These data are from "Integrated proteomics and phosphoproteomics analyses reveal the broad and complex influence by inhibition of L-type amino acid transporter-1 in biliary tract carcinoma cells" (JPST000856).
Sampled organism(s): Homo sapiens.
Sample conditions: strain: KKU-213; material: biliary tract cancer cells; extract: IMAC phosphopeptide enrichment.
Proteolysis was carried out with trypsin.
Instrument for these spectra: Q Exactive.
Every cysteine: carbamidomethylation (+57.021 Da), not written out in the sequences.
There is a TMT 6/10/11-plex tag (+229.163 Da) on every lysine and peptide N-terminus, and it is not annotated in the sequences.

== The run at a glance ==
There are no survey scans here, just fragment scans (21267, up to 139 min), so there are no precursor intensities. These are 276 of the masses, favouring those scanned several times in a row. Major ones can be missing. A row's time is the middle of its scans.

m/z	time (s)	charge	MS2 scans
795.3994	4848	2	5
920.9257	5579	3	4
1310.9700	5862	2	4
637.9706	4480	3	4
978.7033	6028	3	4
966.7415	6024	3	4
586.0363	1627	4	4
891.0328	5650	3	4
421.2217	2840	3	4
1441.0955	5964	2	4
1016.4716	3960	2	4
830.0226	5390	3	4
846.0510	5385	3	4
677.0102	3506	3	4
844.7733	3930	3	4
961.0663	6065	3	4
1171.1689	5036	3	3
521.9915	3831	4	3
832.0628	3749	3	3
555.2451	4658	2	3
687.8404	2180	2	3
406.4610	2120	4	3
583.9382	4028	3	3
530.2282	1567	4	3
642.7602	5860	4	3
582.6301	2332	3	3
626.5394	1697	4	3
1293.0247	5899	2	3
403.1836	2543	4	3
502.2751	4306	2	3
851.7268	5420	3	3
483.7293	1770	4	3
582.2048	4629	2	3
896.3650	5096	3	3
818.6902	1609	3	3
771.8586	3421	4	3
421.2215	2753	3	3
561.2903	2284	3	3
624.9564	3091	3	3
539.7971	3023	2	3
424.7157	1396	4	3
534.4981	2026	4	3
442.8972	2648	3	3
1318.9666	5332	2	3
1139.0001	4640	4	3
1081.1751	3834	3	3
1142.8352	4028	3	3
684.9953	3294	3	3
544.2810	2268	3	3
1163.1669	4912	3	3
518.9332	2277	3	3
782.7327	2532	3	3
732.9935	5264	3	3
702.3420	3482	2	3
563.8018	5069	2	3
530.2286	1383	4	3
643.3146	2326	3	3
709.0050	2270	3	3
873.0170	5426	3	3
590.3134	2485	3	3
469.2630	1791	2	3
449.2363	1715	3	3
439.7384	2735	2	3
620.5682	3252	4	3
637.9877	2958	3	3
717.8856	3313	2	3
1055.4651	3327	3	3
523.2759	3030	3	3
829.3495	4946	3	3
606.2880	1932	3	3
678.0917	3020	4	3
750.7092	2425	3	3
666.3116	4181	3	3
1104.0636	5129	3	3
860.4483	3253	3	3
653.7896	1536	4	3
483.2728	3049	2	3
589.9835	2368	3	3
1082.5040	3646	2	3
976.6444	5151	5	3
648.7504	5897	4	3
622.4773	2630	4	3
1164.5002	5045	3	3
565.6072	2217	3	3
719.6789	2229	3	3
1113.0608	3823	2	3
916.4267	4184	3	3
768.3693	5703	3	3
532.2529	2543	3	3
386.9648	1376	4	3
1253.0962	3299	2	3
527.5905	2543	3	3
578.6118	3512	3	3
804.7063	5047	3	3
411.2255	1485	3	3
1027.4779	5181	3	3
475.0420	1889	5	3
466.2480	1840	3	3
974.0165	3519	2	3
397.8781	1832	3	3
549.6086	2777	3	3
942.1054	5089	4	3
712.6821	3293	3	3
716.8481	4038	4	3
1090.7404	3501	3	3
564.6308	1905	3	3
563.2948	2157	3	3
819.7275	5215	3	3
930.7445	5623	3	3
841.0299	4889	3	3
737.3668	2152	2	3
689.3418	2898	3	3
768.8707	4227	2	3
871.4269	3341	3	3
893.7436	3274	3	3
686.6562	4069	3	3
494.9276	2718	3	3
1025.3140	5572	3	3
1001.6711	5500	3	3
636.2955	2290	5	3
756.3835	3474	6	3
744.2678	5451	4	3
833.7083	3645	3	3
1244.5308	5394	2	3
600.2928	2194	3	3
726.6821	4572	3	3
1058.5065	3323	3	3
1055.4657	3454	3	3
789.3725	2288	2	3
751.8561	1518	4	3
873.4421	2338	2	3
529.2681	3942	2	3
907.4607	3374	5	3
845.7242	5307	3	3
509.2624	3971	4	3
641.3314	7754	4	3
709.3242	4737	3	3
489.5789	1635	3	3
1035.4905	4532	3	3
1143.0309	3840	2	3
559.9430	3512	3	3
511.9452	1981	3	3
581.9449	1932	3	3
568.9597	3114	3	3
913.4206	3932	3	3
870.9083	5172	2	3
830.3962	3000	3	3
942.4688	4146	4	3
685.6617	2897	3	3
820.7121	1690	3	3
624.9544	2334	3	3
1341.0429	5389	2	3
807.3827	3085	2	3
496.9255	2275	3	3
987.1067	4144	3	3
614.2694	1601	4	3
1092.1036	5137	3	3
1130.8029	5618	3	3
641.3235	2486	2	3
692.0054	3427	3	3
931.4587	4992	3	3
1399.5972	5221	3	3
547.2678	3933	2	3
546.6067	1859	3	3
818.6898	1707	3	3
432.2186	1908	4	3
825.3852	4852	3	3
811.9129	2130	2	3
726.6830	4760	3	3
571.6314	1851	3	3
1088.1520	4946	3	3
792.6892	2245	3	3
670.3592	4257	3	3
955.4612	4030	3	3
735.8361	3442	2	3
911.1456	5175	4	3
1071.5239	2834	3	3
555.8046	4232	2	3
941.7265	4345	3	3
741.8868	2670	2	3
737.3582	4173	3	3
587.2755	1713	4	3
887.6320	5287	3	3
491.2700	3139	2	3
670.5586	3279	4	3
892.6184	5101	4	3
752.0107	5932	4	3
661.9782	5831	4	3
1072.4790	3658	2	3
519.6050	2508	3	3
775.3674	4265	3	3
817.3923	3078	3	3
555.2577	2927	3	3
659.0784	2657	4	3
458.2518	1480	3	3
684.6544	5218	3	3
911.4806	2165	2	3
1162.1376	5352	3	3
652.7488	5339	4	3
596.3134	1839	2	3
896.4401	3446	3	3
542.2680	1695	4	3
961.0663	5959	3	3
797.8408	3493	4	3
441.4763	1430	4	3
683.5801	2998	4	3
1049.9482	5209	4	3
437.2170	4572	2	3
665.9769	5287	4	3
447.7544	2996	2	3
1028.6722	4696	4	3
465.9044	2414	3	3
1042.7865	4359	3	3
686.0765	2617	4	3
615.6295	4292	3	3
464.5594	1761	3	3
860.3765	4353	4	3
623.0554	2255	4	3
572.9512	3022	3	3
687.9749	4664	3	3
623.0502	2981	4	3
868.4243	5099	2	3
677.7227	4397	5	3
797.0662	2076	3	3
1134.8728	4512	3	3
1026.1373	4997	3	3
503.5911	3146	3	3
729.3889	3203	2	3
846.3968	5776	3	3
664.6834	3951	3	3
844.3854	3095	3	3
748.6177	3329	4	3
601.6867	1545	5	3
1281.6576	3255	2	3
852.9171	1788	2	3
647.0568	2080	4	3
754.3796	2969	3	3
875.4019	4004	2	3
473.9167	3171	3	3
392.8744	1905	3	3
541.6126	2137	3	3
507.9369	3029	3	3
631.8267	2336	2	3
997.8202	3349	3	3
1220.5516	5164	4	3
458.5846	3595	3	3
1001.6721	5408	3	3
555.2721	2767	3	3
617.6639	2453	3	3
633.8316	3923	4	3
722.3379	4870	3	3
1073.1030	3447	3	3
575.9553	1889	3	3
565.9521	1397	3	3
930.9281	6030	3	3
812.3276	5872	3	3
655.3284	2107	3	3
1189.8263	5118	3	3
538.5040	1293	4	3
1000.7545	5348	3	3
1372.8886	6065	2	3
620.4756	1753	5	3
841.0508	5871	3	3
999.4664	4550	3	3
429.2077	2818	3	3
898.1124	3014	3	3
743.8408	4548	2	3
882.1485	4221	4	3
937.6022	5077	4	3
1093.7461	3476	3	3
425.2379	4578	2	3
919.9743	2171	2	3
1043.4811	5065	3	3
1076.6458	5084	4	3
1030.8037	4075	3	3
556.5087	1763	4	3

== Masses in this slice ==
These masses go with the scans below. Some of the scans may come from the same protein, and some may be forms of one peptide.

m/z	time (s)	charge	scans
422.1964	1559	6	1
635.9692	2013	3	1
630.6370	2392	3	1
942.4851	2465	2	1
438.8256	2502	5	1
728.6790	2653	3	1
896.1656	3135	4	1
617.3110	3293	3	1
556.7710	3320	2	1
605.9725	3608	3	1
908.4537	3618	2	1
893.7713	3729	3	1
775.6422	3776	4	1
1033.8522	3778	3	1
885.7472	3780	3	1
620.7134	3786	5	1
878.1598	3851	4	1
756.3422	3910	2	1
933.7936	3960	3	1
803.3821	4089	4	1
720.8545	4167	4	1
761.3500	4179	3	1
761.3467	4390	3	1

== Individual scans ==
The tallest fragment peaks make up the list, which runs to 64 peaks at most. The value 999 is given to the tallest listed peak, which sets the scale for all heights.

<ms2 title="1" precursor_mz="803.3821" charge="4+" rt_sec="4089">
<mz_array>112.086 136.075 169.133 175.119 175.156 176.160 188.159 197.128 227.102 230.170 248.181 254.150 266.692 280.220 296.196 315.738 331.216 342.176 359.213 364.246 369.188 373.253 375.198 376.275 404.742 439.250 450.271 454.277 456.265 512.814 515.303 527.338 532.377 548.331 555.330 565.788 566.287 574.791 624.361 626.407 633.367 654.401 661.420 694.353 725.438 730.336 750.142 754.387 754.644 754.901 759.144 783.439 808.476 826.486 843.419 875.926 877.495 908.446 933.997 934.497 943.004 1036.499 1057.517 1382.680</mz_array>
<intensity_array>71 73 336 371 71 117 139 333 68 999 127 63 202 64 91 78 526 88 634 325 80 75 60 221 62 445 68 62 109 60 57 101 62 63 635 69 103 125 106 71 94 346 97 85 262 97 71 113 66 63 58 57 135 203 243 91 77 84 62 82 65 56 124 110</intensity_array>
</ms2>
Match: EPVVATVALTEARDS[+79.9663]DS[+79.9663]SDTDEKR at M+1
Assignment confidence: 0.30
Other candidates: EPVVATVALTEARDS[+79.9663]DSS[+79.9663]DTDEKR at M+1 (0.15); EPVVATVALT[+79.9663]EARDSDS[+79.9663]SDTDEKR at M+1 (0.15); EPVVATVALT[+79.9663]EARDSDSS[+79.9663]DTDEKR at M+1 (0.10)
Source protein: Ubiquitin carboxyl-terminal hydrolase 20 (USP20, Q9Y2K6), if the peptide is right
What each peak is (first sequence): 112.086: immonium R-NH3; 169.133: int. PV-CO; 175.119: y1+; 197.128: int. PV; 230.170: cleaved tag; 266.692: y2++; 296.196: int. PVV; 331.216: y3++; 359.213: b1+; 439.250: y5++; 456.265: b2+; 527.338: a3+; 532.377: y2+; 555.330: b3+; 574.791: y8-H3PO4++; 626.407: a4+; 654.401: b4+; 661.420: y3+; 725.438: b5+; 808.476: b6-H2O+; 826.486: b6+; 877.495: y5+

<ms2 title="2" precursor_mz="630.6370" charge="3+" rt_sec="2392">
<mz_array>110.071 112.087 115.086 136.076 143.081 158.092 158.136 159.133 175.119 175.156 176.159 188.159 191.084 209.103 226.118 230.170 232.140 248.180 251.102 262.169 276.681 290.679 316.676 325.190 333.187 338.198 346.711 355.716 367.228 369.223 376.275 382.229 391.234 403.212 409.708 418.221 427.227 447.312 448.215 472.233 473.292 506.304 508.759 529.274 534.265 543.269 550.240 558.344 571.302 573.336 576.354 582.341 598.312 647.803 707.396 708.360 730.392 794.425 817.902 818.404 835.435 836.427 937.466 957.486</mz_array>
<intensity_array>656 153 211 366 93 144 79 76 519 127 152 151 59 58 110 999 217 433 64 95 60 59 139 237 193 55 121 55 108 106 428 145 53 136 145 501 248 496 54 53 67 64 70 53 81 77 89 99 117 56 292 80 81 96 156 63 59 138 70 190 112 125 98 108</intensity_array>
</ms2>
Match: HRGS[+79.9663]ADYSMEAK
Assignment confidence: 0.99
Source protein: Transducin-like enhancer protein 3 (TLE3, Q04726)
What each peak is: 110.071: immonium H; 112.087: immonium R-NH3; 136.076: immonium Y; 230.170: cleaved tag; 262.169: b2++; 290.679: b3++; 325.190: b4-H3PO4++; 367.228: b1+; 376.275: y1+; 418.221: b6-H3PO4++; 447.312: y2+; 506.304: b2-NH3+; 543.269: b8-H3PO4++; 558.344: y3-H2O+; 576.354: y3+; 707.396: y4+; 794.425: y5+; 835.435: b6-H3PO4+; 957.486: y6+

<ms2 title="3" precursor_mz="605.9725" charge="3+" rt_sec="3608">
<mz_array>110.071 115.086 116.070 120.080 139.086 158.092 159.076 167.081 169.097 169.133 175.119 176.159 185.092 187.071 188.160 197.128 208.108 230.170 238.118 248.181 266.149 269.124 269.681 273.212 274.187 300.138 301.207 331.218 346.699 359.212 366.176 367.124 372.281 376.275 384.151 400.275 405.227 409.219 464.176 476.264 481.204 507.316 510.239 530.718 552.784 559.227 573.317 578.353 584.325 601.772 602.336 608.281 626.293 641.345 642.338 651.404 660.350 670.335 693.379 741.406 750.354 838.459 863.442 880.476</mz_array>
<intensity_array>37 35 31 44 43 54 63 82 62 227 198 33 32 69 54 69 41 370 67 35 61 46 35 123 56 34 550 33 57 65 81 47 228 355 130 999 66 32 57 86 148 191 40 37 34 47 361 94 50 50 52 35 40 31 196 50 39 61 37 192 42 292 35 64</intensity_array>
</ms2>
Match: AVPPGNDPVS[+79.9663]PAMVR
Assignment confidence: 0.99
Source protein: Ubiquitin carboxyl-terminal hydrolase 19 (USP19, O94966)
What each peak is: 158.092: y1-NH3+; 169.097: int. PA; 169.133: int. VP-CO; 175.119: y1+; 197.128: int. VP; 230.170: cleaved tag; 269.124: int. PGN; 273.212: a1+; 274.187: y2+; 300.138: int. PAM; 301.207: b1+; 366.176: int. PPGN; 372.281: a2+; 384.151: int. PGND; 400.275: b2+; 405.227: y3+; 476.264: y4+; 481.204: int. PPGND; 573.317: y5+; 642.338: y6-H3PO4+; 651.404: b5+; 741.406: y7-H3PO4+; 838.459: y8-H3PO4+; 863.442: b7-NH3+; 880.476: b7+

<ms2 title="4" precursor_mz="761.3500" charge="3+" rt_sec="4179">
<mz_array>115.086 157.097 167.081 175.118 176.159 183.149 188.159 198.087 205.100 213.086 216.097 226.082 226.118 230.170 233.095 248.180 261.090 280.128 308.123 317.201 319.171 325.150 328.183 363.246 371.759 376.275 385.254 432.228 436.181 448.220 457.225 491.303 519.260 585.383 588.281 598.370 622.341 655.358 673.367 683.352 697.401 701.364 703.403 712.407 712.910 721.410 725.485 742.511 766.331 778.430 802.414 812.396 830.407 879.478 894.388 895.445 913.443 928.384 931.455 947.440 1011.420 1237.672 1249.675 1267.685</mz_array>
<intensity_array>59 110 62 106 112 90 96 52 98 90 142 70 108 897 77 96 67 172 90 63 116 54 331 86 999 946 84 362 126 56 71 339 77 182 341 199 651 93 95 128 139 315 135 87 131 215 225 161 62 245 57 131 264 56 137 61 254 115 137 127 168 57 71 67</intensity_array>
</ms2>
Match: SDSS[+79.9663]LETMENTGVMDK
Assignment confidence: 0.98
Source protein: Phosphatidylinositide phosphatase SAC2 (INPP5F, Q9Y2H2)
What each peak is: 230.170: cleaved tag; 317.201: b1+; 376.275: y1+; 432.228: b2+; 491.303: y2+; 519.260: b3+; 588.281: b4-H3PO4+; 622.341: y3+; 701.364: b5-H3PO4+; 703.403: y4-H2O+; 721.410: y4+; 778.430: y5+; 830.407: b6-H3PO4+; 879.478: y6+; 928.384: b6+; 931.455: b7-H3PO4+; 1011.420: b7-H2O+

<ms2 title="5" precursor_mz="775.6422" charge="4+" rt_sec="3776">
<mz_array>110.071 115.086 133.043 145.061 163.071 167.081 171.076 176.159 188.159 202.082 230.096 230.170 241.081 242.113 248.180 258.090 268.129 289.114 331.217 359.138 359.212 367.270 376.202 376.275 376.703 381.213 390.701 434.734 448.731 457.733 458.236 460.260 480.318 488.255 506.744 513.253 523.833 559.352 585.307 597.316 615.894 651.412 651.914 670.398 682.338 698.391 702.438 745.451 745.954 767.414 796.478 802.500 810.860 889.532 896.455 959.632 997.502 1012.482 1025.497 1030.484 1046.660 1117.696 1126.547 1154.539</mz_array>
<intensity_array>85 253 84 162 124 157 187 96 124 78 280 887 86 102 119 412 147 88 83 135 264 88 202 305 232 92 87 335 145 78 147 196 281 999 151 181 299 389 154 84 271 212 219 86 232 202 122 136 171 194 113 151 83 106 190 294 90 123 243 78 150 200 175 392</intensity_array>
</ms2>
Match: EEPLS[+79.9663]EEEPCTSTAIASPEKK
Assignment confidence: 0.99
Source protein: Nucleolar protein 58 (NOP58, Q9Y2X3)
What each peak is: 133.043: immonium C(cam); 230.096: int. PC-CO; 230.170: cleaved tag; 258.090: int. PC; 331.217: a1+; 359.138: int. PCT; 359.212: b1+; 367.270: y2++; 376.275: y1+; 460.260: a2+; 480.318: y4++; 488.255: b2+; 523.833: y5++; 559.352: y6++; 585.307: b3+; 615.894: y7++; 651.412: y8++; 651.914: y8++ M+1; 670.398: a4+; 698.391: b4+; 745.451: y10++; 745.954: y10++ M+1; 767.414: b5-H3PO4+; 896.455: b6-H3PO4+; 959.632: y4+; 1025.497: b7-H3PO4+; 1046.660: y5+; 1117.696: y6+; 1154.539: b8-H3PO4+

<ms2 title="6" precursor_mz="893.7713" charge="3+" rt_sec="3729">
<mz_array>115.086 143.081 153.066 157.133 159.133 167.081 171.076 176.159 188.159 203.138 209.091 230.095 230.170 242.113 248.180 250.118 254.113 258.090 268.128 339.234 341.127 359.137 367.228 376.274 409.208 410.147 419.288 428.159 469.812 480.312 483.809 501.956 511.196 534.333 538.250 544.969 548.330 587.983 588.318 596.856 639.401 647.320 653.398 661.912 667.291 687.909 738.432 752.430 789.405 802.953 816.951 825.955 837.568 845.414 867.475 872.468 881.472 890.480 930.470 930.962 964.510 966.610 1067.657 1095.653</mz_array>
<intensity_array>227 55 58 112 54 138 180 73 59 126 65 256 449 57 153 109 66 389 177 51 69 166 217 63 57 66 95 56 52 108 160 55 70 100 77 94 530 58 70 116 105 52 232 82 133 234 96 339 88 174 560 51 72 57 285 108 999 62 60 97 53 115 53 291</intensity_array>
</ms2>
Match: HIKEEPLS[+79.9663]EEEPCTSTAIA
Assignment confidence: 0.99
Source protein: Nucleolar protein 58 (NOP58, Q9Y2X3)
What each peak is: 203.138: y2+; 230.095: int. PC-CO; 230.170: cleaved tag; 258.090: int. PC; 339.234: a1+; 341.127: int. PCT-H2O; 359.137: int. PCT; 367.228: b1+; 419.288: b3++; 480.312: b2+; 483.809: b4++; 548.330: b5++; 596.856: b6++; 653.398: b7++; 687.909: b8-H3PO4++; 752.430: b9-H3PO4++; 816.951: b10-H3PO4++; 837.568: b3+; 881.472: b11-H3PO4++; 966.610: b4+; 1067.657: a5+; 1095.653: b5+

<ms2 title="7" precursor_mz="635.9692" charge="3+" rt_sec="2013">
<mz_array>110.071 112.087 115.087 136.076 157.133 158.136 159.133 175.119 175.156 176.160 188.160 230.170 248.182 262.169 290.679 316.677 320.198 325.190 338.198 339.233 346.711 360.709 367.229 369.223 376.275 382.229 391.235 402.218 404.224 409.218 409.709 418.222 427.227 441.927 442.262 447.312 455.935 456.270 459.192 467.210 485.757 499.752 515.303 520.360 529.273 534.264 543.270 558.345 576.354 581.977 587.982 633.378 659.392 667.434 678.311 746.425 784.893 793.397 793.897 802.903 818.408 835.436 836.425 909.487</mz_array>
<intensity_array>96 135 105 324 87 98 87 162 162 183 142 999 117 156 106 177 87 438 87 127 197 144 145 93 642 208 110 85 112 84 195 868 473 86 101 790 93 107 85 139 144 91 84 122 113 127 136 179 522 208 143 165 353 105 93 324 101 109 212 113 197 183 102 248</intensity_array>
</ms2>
Compared with scan 2, this peptide measures about 16.00 Da heavier. Shared peaks include that scan's b1+, b2++, b3++, y1+, y2+ and y3+.
Match: HRGS[+79.9663]ADYSM[+15.9949]EAK
Assignment confidence: 0.99
Source protein: Transducin-like enhancer protein 3 (TLE3, Q04726)
What each peak is: 110.071: immonium H; 112.087: immonium R-NH3; 136.076: immonium Y; 230.170: cleaved tag; 262.169: b2++; 290.679: b3++; 325.190: b4-H3PO4++; 339.233: a1+; 360.709: b5-H3PO4++; 367.229: b1+; 376.275: y1+; 418.222: b6-H3PO4++; 447.312: y2+; 467.210: b6++; 499.752: b7-H3PO4++; 543.270: b8-H3PO4++; 558.345: y3-H2O+; 576.354: y3+; 659.392: y4-CH4SO+; 746.425: y5-CH4SO+; 793.397: y5-NH3+; 835.436: b6-H3PO4+; 909.487: y6-CH4SO+

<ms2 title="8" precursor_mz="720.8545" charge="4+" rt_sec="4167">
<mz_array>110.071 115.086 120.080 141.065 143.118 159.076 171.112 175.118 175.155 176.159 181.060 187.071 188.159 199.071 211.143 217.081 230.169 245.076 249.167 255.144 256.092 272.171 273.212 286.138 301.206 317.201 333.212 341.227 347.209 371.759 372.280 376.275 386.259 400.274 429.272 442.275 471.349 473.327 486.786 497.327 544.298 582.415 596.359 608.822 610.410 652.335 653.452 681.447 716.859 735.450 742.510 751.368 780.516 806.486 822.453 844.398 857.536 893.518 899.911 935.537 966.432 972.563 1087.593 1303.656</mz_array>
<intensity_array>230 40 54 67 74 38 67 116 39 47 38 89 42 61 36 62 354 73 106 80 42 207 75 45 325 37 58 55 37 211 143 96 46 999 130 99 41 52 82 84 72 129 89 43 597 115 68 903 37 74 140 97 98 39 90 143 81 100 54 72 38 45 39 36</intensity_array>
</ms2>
Match: AVPIAVADEGES[+79.9663]ESEDDDLKPR
Assignment confidence: 0.99
Source protein: Ubiquitin carboxyl-terminal hydrolase 20 (USP20, Q9Y2K6)
What each peak is: 143.118: int. AV-CO; 159.076: int. AD-CO; 171.112: int. AV; 175.118: y1+; 187.071: int. AD; 199.071: int. ES-H2O; 211.143: int. PI; 217.081: int. ES; 230.169: cleaved tag; 245.076: int. DE; 255.144: y2-NH3+; 272.171: y2+; 273.212: a1+; 286.138: int. VAD; 301.206: b1+; 371.759: y4++; 372.280: a2+; 400.274: b2+; 429.272: y5++; 471.349: int. LK; 486.786: y6++; 497.327: b3+; 544.298: y7++; 582.415: a4+; 608.822: y8++; 610.410: b4+; 652.335: y9++; 653.452: a5+; 681.447: b5+; 716.859: y10++; 742.510: y4+; 751.368: y11-H3PO4++; 780.516: b6+; 844.398: y13-H3PO4++; 857.536: y5+; 966.432: y15-H3PO4++; 972.563: y6+; 1087.593: y7+; 1303.656: y9+

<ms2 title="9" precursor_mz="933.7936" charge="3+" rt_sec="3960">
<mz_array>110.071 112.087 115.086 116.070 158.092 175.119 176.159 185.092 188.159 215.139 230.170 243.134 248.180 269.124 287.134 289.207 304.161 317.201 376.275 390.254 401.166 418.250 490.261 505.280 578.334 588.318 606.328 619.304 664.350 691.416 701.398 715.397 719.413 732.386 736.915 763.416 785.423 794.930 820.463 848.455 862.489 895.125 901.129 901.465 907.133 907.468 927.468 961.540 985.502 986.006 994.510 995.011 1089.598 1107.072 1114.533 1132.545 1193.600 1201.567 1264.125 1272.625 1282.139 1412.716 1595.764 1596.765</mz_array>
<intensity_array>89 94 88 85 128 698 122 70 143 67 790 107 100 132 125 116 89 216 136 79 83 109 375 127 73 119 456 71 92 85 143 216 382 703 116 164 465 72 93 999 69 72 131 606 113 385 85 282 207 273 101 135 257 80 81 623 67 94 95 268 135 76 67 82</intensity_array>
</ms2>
Match: STSTLEIQPSRAS[+79.9663]PTSDIESVER
Assignment confidence: 0.99
Source protein: DDB1- and CUL4-associated factor 5 (DCAF5, Q96JK2)
What each peak is: 112.087: immonium R-NH3; 158.092: y1-NH3+; 175.119: y1+; 185.092: int. PS; 215.139: int. TL; 230.170: cleaved tag; 243.134: int. LE; 287.134: y2-NH3+; 289.207: a1+; 304.161: y2+; 317.201: b1+; 390.254: a2+; 401.166: int. PTSD; 418.250: b2+; 490.261: y4+; 505.280: b3+; 578.334: a4+; 588.318: b4-H2O+; 606.328: b4+; 619.304: y5+; 691.416: a5+; 701.398: b5-H2O+; 715.397: b11++; 719.413: b5+; 732.386: y6+; 785.423: b13-H3PO4++; 820.463: a6+; 848.455: b6+; 901.129: precursor-H3PO4+++; 927.468: y17-H3PO4++; 961.540: b7+; 985.502: b17-H3PO4++; 986.006: b17-H3PO4++ M+1; 1089.598: b8+; 1114.533: y10-H2O+; 1132.545: y10+; 1201.567: y11-H3PO4+

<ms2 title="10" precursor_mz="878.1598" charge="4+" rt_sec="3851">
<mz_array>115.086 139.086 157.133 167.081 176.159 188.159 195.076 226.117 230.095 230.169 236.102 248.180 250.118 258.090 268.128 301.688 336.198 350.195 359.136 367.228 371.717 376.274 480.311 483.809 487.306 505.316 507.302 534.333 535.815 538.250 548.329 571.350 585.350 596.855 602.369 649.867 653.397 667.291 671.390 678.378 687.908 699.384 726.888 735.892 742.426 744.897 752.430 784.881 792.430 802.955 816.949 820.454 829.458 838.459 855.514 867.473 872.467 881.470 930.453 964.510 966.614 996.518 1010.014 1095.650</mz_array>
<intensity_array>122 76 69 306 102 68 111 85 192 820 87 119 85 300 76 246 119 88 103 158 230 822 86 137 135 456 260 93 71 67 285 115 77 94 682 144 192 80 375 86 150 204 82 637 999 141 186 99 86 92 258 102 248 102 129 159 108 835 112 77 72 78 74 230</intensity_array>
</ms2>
Match: HIKEEPLS[+79.9663]EEEPCTS[+79.9663]TAIAS[+79.9663]PEK
Assignment confidence: 0.45
Other candidates: HIKEEPLS[+79.9663]EEEPCT[+79.9663]STAIAS[+79.9663]PEK (0.30); HIKEEPLS[+79.9663]EEEPCTST[+79.9663]AIAS[+79.9663]PEK (0.25)
Source protein: Nucleolar protein 58 (NOP58, Q9Y2X3)
What each peak is (first sequence): 230.095: int. PC-CO; 230.169: cleaved tag; 258.090: int. PC; 301.688: y3++; 336.198: y4-H3PO4++; 359.136: int. PCT; 367.228: b1+; 371.717: y5-H3PO4++; 376.274: y1+; 480.311: b2+; 483.809: b4++; 487.306: y2-H2O+; 505.316: y2+; 548.329: b5++; 596.855: b6++; 602.369: y3+; 653.397: b7++; 671.390: y4-H3PO4+; 687.908: b8-H3PO4++; 742.426: y5-H3PO4+; 752.430: b9-H3PO4++; 816.949: b10-H3PO4++; 855.514: y6-H3PO4+; 881.470: b11-H3PO4++; 930.453: b11++; 966.614: b4+; 1010.014: b13-H3PO4++; 1095.650: b5+

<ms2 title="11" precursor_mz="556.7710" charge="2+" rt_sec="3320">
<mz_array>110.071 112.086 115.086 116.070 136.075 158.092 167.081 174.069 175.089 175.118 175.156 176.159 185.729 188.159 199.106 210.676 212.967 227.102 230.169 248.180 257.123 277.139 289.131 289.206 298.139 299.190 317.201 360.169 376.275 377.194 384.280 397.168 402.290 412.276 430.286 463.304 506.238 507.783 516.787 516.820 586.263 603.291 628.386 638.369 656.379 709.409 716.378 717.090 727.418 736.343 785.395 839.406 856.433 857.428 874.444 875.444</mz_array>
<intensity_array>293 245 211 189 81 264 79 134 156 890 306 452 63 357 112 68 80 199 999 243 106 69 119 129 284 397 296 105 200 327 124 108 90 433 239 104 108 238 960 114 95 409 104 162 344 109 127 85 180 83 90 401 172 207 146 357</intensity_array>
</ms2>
Match: S[+79.9663]LPEAMR
Assignment confidence: 0.99
Source protein: Microtubule organization protein AKNA (AKNA, Q7Z591)
What each peak is: 112.086: immonium R-NH3; 158.092: y1-NH3+; 175.118: y1+; 230.169: cleaved tag; 289.131: y2-NH3+; 298.139: int. PEA; 360.169: y3-NH3+; 377.194: y3+; 397.168: b1+; 412.276: b2-H3PO4+; 506.238: y4+; 507.783: precursor-H3PO4++; 586.263: y5-NH3+; 603.291: y5+; 638.369: b4-H3PO4+; 709.409: b5-H3PO4+; 716.378: y6+; 736.343: b4+

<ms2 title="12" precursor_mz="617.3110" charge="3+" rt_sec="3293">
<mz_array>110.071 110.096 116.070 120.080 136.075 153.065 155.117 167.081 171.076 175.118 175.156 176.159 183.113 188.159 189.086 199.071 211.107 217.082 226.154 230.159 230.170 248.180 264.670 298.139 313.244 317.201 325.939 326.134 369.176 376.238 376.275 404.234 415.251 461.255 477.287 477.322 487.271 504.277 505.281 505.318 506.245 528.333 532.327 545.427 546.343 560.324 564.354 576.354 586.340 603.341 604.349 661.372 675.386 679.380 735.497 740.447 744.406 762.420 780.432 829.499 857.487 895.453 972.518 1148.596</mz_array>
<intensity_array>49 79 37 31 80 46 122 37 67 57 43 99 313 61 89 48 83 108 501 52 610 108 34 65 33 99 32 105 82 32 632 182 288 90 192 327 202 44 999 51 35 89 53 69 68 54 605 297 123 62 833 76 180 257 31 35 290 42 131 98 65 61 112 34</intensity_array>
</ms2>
Match: SSTVAS[+79.9663]LDTDSTK
Assignment confidence: 0.99
Source protein: Integrin beta-1-binding protein 1 (ITGB1BP1, O14713)
What each peak is: 171.076: int. ST-H2O; 189.086: int. ST; 199.071: int. DT-H2O; 217.082: int. DT; 230.159: y2-H2O++; 230.170: cleaved tag; 317.201: b1+; 376.238: a2+; 376.275: y1+; 404.234: b2+; 477.287: a3+; 477.322: y2+; 487.271: b3-H2O+; 505.281: b3+; 546.343: y3-H2O+; 564.354: y3+; 576.354: a4+; 586.340: b4-H2O+; 604.349: b4+; 661.372: y4-H2O+; 675.386: b5+; 679.380: y4+; 744.406: b6-H3PO4+; 762.420: y5-H2O+; 780.432: y5+; 857.487: b7-H3PO4+; 895.453: y6+; 972.518: b8-H3PO4+; 1148.596: y9-H3PO4+

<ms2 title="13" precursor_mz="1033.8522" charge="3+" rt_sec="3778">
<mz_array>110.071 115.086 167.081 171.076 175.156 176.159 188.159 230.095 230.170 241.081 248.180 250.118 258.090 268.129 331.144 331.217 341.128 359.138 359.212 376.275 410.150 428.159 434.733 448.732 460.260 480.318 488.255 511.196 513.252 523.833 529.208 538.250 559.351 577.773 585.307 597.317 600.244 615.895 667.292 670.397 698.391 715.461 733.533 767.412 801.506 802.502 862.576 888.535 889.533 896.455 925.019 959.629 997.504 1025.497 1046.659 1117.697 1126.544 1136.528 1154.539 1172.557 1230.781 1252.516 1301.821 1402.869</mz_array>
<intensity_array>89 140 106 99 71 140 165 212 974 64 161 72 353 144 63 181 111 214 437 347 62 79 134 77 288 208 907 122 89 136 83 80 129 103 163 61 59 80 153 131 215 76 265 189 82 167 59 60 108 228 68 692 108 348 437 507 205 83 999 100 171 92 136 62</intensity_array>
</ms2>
Same neutral mass as scan 5, in a different charge state and at about the same time. Recurring here: that scan's y1+, y4+, y4++, y5+, y5++, y6+, y6++ and y7++.
Match: EEPLS[+79.9663]EEEPCTSTAIASPEKK
Assignment confidence: 0.99
Source protein: Nucleolar protein 58 (NOP58, Q9Y2X3)
What each peak is: 230.095: int. PC-CO; 230.170: cleaved tag; 258.090: int. PC; 331.217: a1+; 341.128: int. PCT-H2O; 359.138: int. PCT; 359.212: b1+; 376.275: y1+; 460.260: a2+; 480.318: y4++; 488.255: b2+; 523.833: y5++; 559.351: y6++; 585.307: b3+; 615.895: y7++; 670.397: a4+; 698.391: b4+; 733.533: y2+; 767.412: b5-H3PO4+; 862.576: y3+; 896.455: b6-H3PO4+; 959.629: y4+; 1025.497: b7-H3PO4+; 1046.659: y5+; 1117.697: y6+; 1154.539: b8-H3PO4+; 1230.781: y7+; 1252.516: b8+; 1301.821: y8+; 1402.869: y9+

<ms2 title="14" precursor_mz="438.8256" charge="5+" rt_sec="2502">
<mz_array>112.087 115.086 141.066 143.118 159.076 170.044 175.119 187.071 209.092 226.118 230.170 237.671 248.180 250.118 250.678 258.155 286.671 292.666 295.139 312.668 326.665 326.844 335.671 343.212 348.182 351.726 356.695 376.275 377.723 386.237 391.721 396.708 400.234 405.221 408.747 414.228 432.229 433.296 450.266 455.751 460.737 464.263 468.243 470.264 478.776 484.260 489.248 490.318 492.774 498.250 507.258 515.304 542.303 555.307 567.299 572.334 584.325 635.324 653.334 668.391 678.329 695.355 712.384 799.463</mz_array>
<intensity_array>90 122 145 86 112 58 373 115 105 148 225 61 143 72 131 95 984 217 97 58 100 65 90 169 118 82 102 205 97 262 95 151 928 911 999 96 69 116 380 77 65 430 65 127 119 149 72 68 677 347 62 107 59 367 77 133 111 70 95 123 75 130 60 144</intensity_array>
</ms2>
Match: RADLNQGIGEPQS[+79.9663]PSRR
Assignment confidence: 0.95
Source protein: EF-hand domain-containing protein D2 (EFHD2, Q96C19)
What each peak is: 112.087: immonium R-NH3; 159.076: int. AD-CO; 175.119: y1+; 187.071: int. AD; 226.118: int. PQ; 230.170: cleaved tag; 258.155: y4++; 286.671: b3++; 292.666: y5-H3PO4++; 343.212: b4++; 356.695: y6-H3PO4++; 391.721: b5-NH3++; 400.234: b5++; 405.221: y7-H3PO4++; 455.751: b6-NH3++; 464.263: b6++; 484.260: b7-NH3++; 492.774: b7++; 498.250: y9-H3PO4++; 515.304: y4+; 555.307: b3-NH3+; 572.334: b3+; 584.325: y5-H3PO4+; 668.391: b4-NH3+; 712.384: y6-H3PO4+; 799.463: b5+

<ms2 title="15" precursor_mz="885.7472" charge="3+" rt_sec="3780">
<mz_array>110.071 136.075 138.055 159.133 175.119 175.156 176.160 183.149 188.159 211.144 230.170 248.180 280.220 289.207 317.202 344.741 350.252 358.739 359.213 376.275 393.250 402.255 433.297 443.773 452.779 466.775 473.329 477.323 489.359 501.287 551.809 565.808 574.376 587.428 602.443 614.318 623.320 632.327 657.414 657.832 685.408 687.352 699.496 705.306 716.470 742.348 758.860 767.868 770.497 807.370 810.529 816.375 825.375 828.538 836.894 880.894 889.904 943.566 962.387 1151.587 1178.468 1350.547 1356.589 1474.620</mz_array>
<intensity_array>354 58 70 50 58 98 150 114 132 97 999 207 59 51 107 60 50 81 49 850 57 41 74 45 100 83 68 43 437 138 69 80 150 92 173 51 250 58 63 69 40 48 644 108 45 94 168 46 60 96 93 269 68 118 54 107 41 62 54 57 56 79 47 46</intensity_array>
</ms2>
Match: KESES[+79.9663]EDS[+79.9663]SDDEPLIK
Assignment confidence: 0.50
Other candidates: KESES[+79.9663]EDSS[+79.9663]DDEPLIK (0.45)
Source protein: Protein DEK (DEK, P35659)
What each peak is (first sequence): 230.170: cleaved tag; 350.252: y4++; 358.739: b2++; 376.275: y1+; 393.250: b3-H2O++; 402.255: b3++; 466.775: b4++; 489.359: y2+; 501.287: b5-H3PO4++; 565.808: b6-H3PO4++; 587.428: b1+; 602.443: y3+; 623.320: b7-H3PO4++; 699.496: y4+; 716.470: b2+; 810.529: y5-H2O+; 828.538: y5+; 943.566: y6+

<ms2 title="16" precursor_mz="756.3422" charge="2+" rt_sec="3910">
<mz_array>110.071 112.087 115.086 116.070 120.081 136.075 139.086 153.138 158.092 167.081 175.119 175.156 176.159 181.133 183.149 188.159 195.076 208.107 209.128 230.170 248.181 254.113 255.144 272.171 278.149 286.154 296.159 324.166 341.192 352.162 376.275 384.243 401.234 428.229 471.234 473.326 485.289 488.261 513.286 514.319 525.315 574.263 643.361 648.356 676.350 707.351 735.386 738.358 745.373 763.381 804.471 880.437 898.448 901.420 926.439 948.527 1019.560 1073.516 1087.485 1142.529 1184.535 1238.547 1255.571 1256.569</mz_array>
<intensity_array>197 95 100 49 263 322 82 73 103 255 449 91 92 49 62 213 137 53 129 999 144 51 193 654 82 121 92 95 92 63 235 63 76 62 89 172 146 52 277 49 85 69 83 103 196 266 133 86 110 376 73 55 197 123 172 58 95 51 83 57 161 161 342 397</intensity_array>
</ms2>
Match: PGEYSYFS[+79.9663]PR
Assignment confidence: 0.99
Source protein: Condensin complex subunit 2 (NCAPH, Q15003)
What each peak is: 112.087: immonium R-NH3; 120.081: immonium F; 136.075: immonium Y; 158.092: y1-NH3+; 175.119: y1+; 230.170: cleaved tag; 255.144: y2-NH3+; 272.171: y2+; 341.192: y3-H3PO4+; 384.243: b2+; 485.289: a3+; 488.261: y4-H3PO4+; 513.286: b3+; 648.356: a4+; 676.350: b4+; 707.351: precursor-H3PO4++; 735.386: a5+; 738.358: y6-H3PO4+; 745.373: b5-H2O+; 763.381: b5+; 898.448: a6+; 901.420: y7-H3PO4+; 926.439: b6+; 1073.516: b7+; 1087.485: y9-H3PO4+; 1142.529: b8-H3PO4+

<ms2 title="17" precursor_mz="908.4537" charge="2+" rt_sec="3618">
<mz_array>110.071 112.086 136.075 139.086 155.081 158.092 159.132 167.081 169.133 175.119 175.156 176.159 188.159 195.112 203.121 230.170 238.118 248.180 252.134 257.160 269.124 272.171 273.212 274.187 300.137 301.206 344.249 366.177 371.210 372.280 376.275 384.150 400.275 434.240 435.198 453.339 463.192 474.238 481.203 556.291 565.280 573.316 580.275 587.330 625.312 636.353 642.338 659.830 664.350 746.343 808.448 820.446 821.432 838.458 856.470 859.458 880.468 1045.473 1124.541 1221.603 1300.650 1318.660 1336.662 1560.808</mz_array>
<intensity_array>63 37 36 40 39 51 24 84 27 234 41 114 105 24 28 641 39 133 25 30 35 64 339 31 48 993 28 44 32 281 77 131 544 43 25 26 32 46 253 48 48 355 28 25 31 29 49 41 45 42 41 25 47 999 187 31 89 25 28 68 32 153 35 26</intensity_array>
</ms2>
The same neutral mass as scan 3, in a different charge state and at about the same time. Recurring here: that scan's b1+, b2+, b7+, y1+, y2+ and y5+.
Match: AVPPGNDPVS[+79.9663]PAMVR
Assignment confidence: 0.99
Source protein: Ubiquitin carboxyl-terminal hydrolase 19 (USP19, O94966)
What each peak is: 112.086: immonium R-NH3; 155.081: int. PG; 158.092: y1-NH3+; 175.119: y1+; 195.112: int. PP; 230.170: cleaved tag; 252.134: int. PPG; 257.160: y2-NH3+; 269.124: int. PGN; 273.212: a1+; 274.187: y2+; 300.137: int. PAM; 301.206: b1+; 366.177: int. PPGN; 371.210: y7-H3PO4++; 372.280: a2+; 384.150: int. PGND; 400.275: b2+; 481.203: int. PPGND; 556.291: y5-NH3+; 573.316: y5+; 642.338: y6-H3PO4+; 659.830: y13-H3PO4++; 838.458: y8-H3PO4+; 859.458: precursor-H3PO4++; 880.468: b7+; 1124.541: y11-H3PO4+; 1221.603: y12-H3PO4+; 1318.660: y13-H3PO4+

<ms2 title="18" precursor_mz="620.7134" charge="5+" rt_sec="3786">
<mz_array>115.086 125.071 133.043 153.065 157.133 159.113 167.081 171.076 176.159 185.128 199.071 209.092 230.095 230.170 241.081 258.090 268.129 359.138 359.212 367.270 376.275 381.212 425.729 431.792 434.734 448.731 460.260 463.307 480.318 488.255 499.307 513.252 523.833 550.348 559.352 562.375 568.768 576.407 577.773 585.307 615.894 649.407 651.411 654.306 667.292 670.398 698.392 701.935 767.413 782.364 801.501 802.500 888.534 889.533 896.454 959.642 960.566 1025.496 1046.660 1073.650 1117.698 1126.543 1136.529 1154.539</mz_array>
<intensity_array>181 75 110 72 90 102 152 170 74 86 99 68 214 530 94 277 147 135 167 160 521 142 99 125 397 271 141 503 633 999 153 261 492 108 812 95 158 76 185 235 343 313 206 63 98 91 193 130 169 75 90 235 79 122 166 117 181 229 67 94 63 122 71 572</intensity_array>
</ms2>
Same neutral mass as scan 13, in a different charge state and at about the same time. Recurring here: that scan's b4+, y1+, y4++, y5+, y5++, y6+, y6++ and y7++.
Match: EEPLS[+79.9663]EEEPCTSTAIASPEKK
Assignment confidence: 0.99
Source protein: Nucleolar protein 58 (NOP58, Q9Y2X3)
What each peak is: 133.043: immonium C(cam); 157.133: int. AI-CO; 185.128: int. AI; 230.095: int. PC-CO; 230.170: cleaved tag; 258.090: int. PC; 359.138: int. PCT; 359.212: b1+; 367.270: y2++; 376.275: y1+; 431.792: y3++; 460.260: a2+; 480.318: y4++; 488.255: b2+; 523.833: y5++; 550.348: y6-H2O++; 559.352: y6++; 585.307: b3+; 615.894: y7++; 651.411: y8++; 670.398: a4+; 698.392: b4+; 701.935: y9++; 767.413: b5-H3PO4+; 896.454: b6-H3PO4+; 1025.496: b7-H3PO4+; 1046.660: y5+; 1117.698: y6+; 1154.539: b8-H3PO4+

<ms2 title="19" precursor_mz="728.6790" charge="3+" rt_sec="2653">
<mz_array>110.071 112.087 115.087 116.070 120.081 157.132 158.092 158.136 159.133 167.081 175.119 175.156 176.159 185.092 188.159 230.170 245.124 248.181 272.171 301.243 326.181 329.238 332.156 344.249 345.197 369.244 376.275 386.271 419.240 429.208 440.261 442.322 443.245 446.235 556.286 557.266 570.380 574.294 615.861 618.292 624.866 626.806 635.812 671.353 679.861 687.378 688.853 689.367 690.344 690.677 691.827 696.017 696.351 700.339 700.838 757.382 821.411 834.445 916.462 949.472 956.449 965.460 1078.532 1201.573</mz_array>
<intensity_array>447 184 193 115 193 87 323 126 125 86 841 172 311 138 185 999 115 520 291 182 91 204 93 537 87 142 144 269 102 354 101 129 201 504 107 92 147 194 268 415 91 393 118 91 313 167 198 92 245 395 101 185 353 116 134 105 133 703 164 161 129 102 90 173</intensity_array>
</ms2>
Match: RHS[+79.9663]MREEDFIQPSSR
Assignment confidence: 0.99
Source protein: Protein-tyrosine kinase 2-beta (PTK2B, Q14289)
What each peak is: 110.071: immonium H; 112.087: immonium R-NH3; 120.081: immonium F; 158.092: y1-NH3+; 175.119: y1+; 230.170: cleaved tag; 245.124: y2-NH3+; 332.156: y3-NH3+; 386.271: b1+; 429.208: y4-NH3+; 446.235: y4+; 556.286: y5-H2O+; 557.266: y5-NH3+; 574.294: y5+; 626.806: b8-H3PO4++; 687.378: y6+; 696.017: precursor-H3PO4+++; 696.351: precursor-H3PO4+++ M+1; 700.339: b9-H3PO4++; 700.838: b9-H3PO4++ M+1; 834.445: y7+; 949.472: y8+

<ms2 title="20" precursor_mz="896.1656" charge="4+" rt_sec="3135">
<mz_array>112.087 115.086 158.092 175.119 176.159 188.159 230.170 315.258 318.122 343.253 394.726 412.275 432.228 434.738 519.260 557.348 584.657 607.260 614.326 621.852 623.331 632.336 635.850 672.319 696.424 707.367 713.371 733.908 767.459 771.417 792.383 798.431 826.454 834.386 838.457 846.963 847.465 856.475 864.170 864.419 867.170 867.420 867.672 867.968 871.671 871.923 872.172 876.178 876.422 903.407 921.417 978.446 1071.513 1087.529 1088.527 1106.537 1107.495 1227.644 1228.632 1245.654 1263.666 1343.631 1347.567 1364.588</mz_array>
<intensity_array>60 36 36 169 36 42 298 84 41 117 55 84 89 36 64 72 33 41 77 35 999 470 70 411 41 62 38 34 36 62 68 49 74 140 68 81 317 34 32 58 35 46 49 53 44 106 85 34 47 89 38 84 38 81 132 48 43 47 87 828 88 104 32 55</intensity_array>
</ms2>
Match: SDSIRPALNSPVERPS[+79.9663]SDQEEGETSAQTER
Assignment confidence: 0.45
Other candidates: SDSIRPALNSPVERPSS[+79.9663]DQEEGETSAQTER (0.40)
Source protein: E3 ubiquitin-protein ligase AMFR (AMFR, Q9UKV5)
What each peak is (first sequence): 112.087: immonium R-NH3; 158.092: y1-NH3+; 175.119: y1+; 230.170: cleaved tag; 394.726: b5++; 432.228: b2+; 434.738: b6-NH3++; 519.260: b3+; 584.657: b14+++; 635.850: b10++; 733.908: b12++; 771.417: b5-NH3+; 792.383: y7+; 798.431: b13++; 867.968: b14-NH3++; 871.671: precursor-H3PO4++++; 871.923: precursor-H3PO4++++ M+1; 872.172: precursor-H3PO4++++ M+2; 903.407: y8-H2O+; 921.417: y8+; 978.446: y9+; 1107.495: y10+; 1347.567: y12-NH3+; 1364.588: y12+

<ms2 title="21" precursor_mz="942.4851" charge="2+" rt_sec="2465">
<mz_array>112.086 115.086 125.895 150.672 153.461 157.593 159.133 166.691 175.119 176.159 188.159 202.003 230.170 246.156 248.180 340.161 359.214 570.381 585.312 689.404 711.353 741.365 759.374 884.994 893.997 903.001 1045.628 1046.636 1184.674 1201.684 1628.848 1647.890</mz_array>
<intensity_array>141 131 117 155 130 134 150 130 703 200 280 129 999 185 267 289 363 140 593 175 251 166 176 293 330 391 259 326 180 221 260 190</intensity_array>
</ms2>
Match: ELKTDSS[+79.9663]PNQAR
Assignment confidence: 0.85
Source protein: Polypyrimidine tract-binding protein 1 (PTBP1, P26599)
What each peak is: 112.086: immonium R-NH3; 175.119: y1+; 230.170: cleaved tag; 246.156: y2+; 340.161: int. PNQ; 359.214: b1+; 585.312: y5+; 741.365: y7-H3PO4+; 1045.628: b5+; 1046.636: b5+ M+1; 1201.684: b7-H3PO4+

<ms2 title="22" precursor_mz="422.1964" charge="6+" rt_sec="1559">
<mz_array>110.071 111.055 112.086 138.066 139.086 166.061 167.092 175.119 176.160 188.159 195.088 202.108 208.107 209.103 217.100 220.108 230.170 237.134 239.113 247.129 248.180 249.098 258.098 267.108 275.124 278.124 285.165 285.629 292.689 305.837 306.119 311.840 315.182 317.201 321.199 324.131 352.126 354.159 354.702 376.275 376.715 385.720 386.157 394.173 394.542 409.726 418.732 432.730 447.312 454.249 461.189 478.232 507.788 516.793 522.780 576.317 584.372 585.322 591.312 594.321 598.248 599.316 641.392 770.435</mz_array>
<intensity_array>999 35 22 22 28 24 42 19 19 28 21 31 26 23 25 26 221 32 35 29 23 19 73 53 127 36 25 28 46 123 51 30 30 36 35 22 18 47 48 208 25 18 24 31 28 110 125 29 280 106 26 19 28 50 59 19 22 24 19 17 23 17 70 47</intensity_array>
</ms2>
Match: SS[+79.9663]SRPCS[+79.9663]PVHHHEGHAK
Assignment confidence: 0.50
Other candidates: SSS[+79.9663]RPCS[+79.9663]PVHHHEGHAK (0.45)
Source protein: Ubiquitin carboxyl-terminal hydrolase 20 (USP20, Q9Y2K6)
What each peak is (first sequence): 110.071: immonium H; 112.086: immonium R-NH3; 167.092: int. GH-CO; 195.088: int. GH; 209.103: int. HA; 230.170: cleaved tag; 237.134: int. VH; 239.113: int. HE-CO; 247.129: int. HH-CO; 249.098: int. HE-H2O; 267.108: int. HE; 275.124: int. HH; 292.689: y3++; 306.119: int. HEG-H2O; 315.182: b4-H3PO4++; 317.201: b1+; 321.199: y4++; 324.131: int. HEG; 376.275: y1+; 376.715: y5-H2O++; 385.720: y5++; 394.542: y8+++; 447.312: y2+; 454.249: y6++; 461.189: int. HHEG; 522.780: y7++; 584.372: y3+; 591.312: y8++; 641.392: y4+; 770.435: y5+

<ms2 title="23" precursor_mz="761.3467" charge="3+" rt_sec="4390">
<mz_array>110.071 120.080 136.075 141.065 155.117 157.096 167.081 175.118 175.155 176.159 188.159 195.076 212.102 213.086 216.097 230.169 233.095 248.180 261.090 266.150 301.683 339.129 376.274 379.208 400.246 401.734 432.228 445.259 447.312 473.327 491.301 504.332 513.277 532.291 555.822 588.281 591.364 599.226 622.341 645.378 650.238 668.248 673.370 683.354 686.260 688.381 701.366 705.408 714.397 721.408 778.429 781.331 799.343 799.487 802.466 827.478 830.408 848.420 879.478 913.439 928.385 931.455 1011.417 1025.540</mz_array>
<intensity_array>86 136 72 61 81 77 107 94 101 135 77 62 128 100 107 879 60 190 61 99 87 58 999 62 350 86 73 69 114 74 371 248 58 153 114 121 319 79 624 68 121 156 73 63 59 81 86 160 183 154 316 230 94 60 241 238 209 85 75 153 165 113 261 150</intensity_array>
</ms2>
The same precursor as scan 4, but 4 min later. A modification may sit on another residue here, which would move the fragments between the two sites. The peaks in common include that scan's b2+, b6+, y1+, y2+, y3+, y4+, y5+ and y6+.
Match: SDS[+79.9663]SLETMENTGVMDK
Assignment confidence: 0.90
Source protein: Phosphatidylinositide phosphatase SAC2 (INPP5F, Q9Y2H2)
What each peak is: 157.096: int. GV; 216.097: int. NT; 230.169: cleaved tag; 233.095: int. TM; 261.090: int. ME; 376.274: y1+; 432.228: b2+; 491.301: y2+; 588.281: b4-H3PO4+; 599.226: b3+; 622.341: y3+; 668.248: b4-H2O+; 686.260: b4+; 701.366: b5-H3PO4+; 721.408: y4+; 778.429: y5+; 781.331: b5-H2O+; 799.343: b5+; 830.408: b6-H3PO4+; 879.478: y6+; 928.385: b6+; 931.455: b7-H3PO4+; 1011.417: b7-H2O+

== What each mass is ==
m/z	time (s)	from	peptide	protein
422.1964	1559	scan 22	SS[+79.9663]SRPCS[+79.9663]PVHHHEGHAK (site uncertain)	USP20
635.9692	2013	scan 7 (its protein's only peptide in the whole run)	HRGS[+79.9663]ADYSM[+15.9949]EAK	TLE3 (rests on one peptide)
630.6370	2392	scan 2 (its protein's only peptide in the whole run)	HRGS[+79.9663]ADYSMEAK	TLE3 (rests on one peptide)
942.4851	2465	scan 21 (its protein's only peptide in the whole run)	ELKTDSS[+79.9663]PNQAR	PTBP1 (rests on one peptide)
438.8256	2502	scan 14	RADLNQGIGEPQS[+79.9663]PSRR	EFHD2
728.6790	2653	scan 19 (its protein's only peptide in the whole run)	RHS[+79.9663]MREEDFIQPSSR	PTK2B (rests on one peptide)
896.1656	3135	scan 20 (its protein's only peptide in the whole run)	SDSIRPALNSPVERPS[+79.9663]SDQEEGETSAQTER (site uncertain)	AMFR (rests on one peptide)
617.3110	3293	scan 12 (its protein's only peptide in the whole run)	SSTVAS[+79.9663]LDTDSTK	ITGB1BP1 (rests on one peptide)
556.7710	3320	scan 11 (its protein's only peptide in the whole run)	S[+79.9663]LPEAMR	AKNA (rests on one peptide)
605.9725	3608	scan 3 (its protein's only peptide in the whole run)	AVPPGNDPVS[+79.9663]PAMVR	USP19 (rests on one peptide)
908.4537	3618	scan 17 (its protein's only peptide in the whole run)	AVPPGNDPVS[+79.9663]PAMVR	USP19 (rests on one peptide)
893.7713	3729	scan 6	HIKEEPLS[+79.9663]EEEPCTSTAIA	NOP58
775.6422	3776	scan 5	EEPLS[+79.9663]EEEPCTSTAIASPEKK	NOP58
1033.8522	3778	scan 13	EEPLS[+79.9663]EEEPCTSTAIASPEKK	NOP58
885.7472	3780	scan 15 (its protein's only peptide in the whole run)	KESES[+79.9663]EDS[+79.9663]SDDEPLIK (site uncertain)	DEK (rests on one peptide)
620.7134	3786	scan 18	EEPLS[+79.9663]EEEPCTSTAIASPEKK	NOP58
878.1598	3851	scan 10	HIKEEPLS[+79.9663]EEEPCTS[+79.9663]TAIAS[+79.9663]PEK (site uncertain)	NOP58
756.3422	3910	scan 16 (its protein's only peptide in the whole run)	PGEYSYFS[+79.9663]PR	NCAPH (rests on one peptide)
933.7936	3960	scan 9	STSTLEIQPSRAS[+79.9663]PTSDIESVER	DCAF5
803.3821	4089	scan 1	EPVVATVALTEARDS[+79.9663]DS[+79.9663]SDTDEKR at M+1 (only a guess)	USP20, if the peptide is right
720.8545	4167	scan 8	AVPIAVADEGES[+79.9663]ESEDDDLKPR	USP20
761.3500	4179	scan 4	SDSS[+79.9663]LETMENTGVMDK	INPP5F
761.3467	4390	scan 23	SDS[+79.9663]SLETMENTGVMDK	INPP5F

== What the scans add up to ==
- Scans 5, 6, 10, 13 and 18: 3 peptides of Nucleolar protein 58 (NOP58, Q9Y2X3). These scans cover residues 495-518 of its 529 residues.
- Scans 8 and 22: 2 peptides of Ubiquitin carboxyl-terminal hydrolase 20 (USP20, Q9Y2K6). These scans cover residues 121-142 and 388-404 of its 914 residues. Scan 1 may belong here too.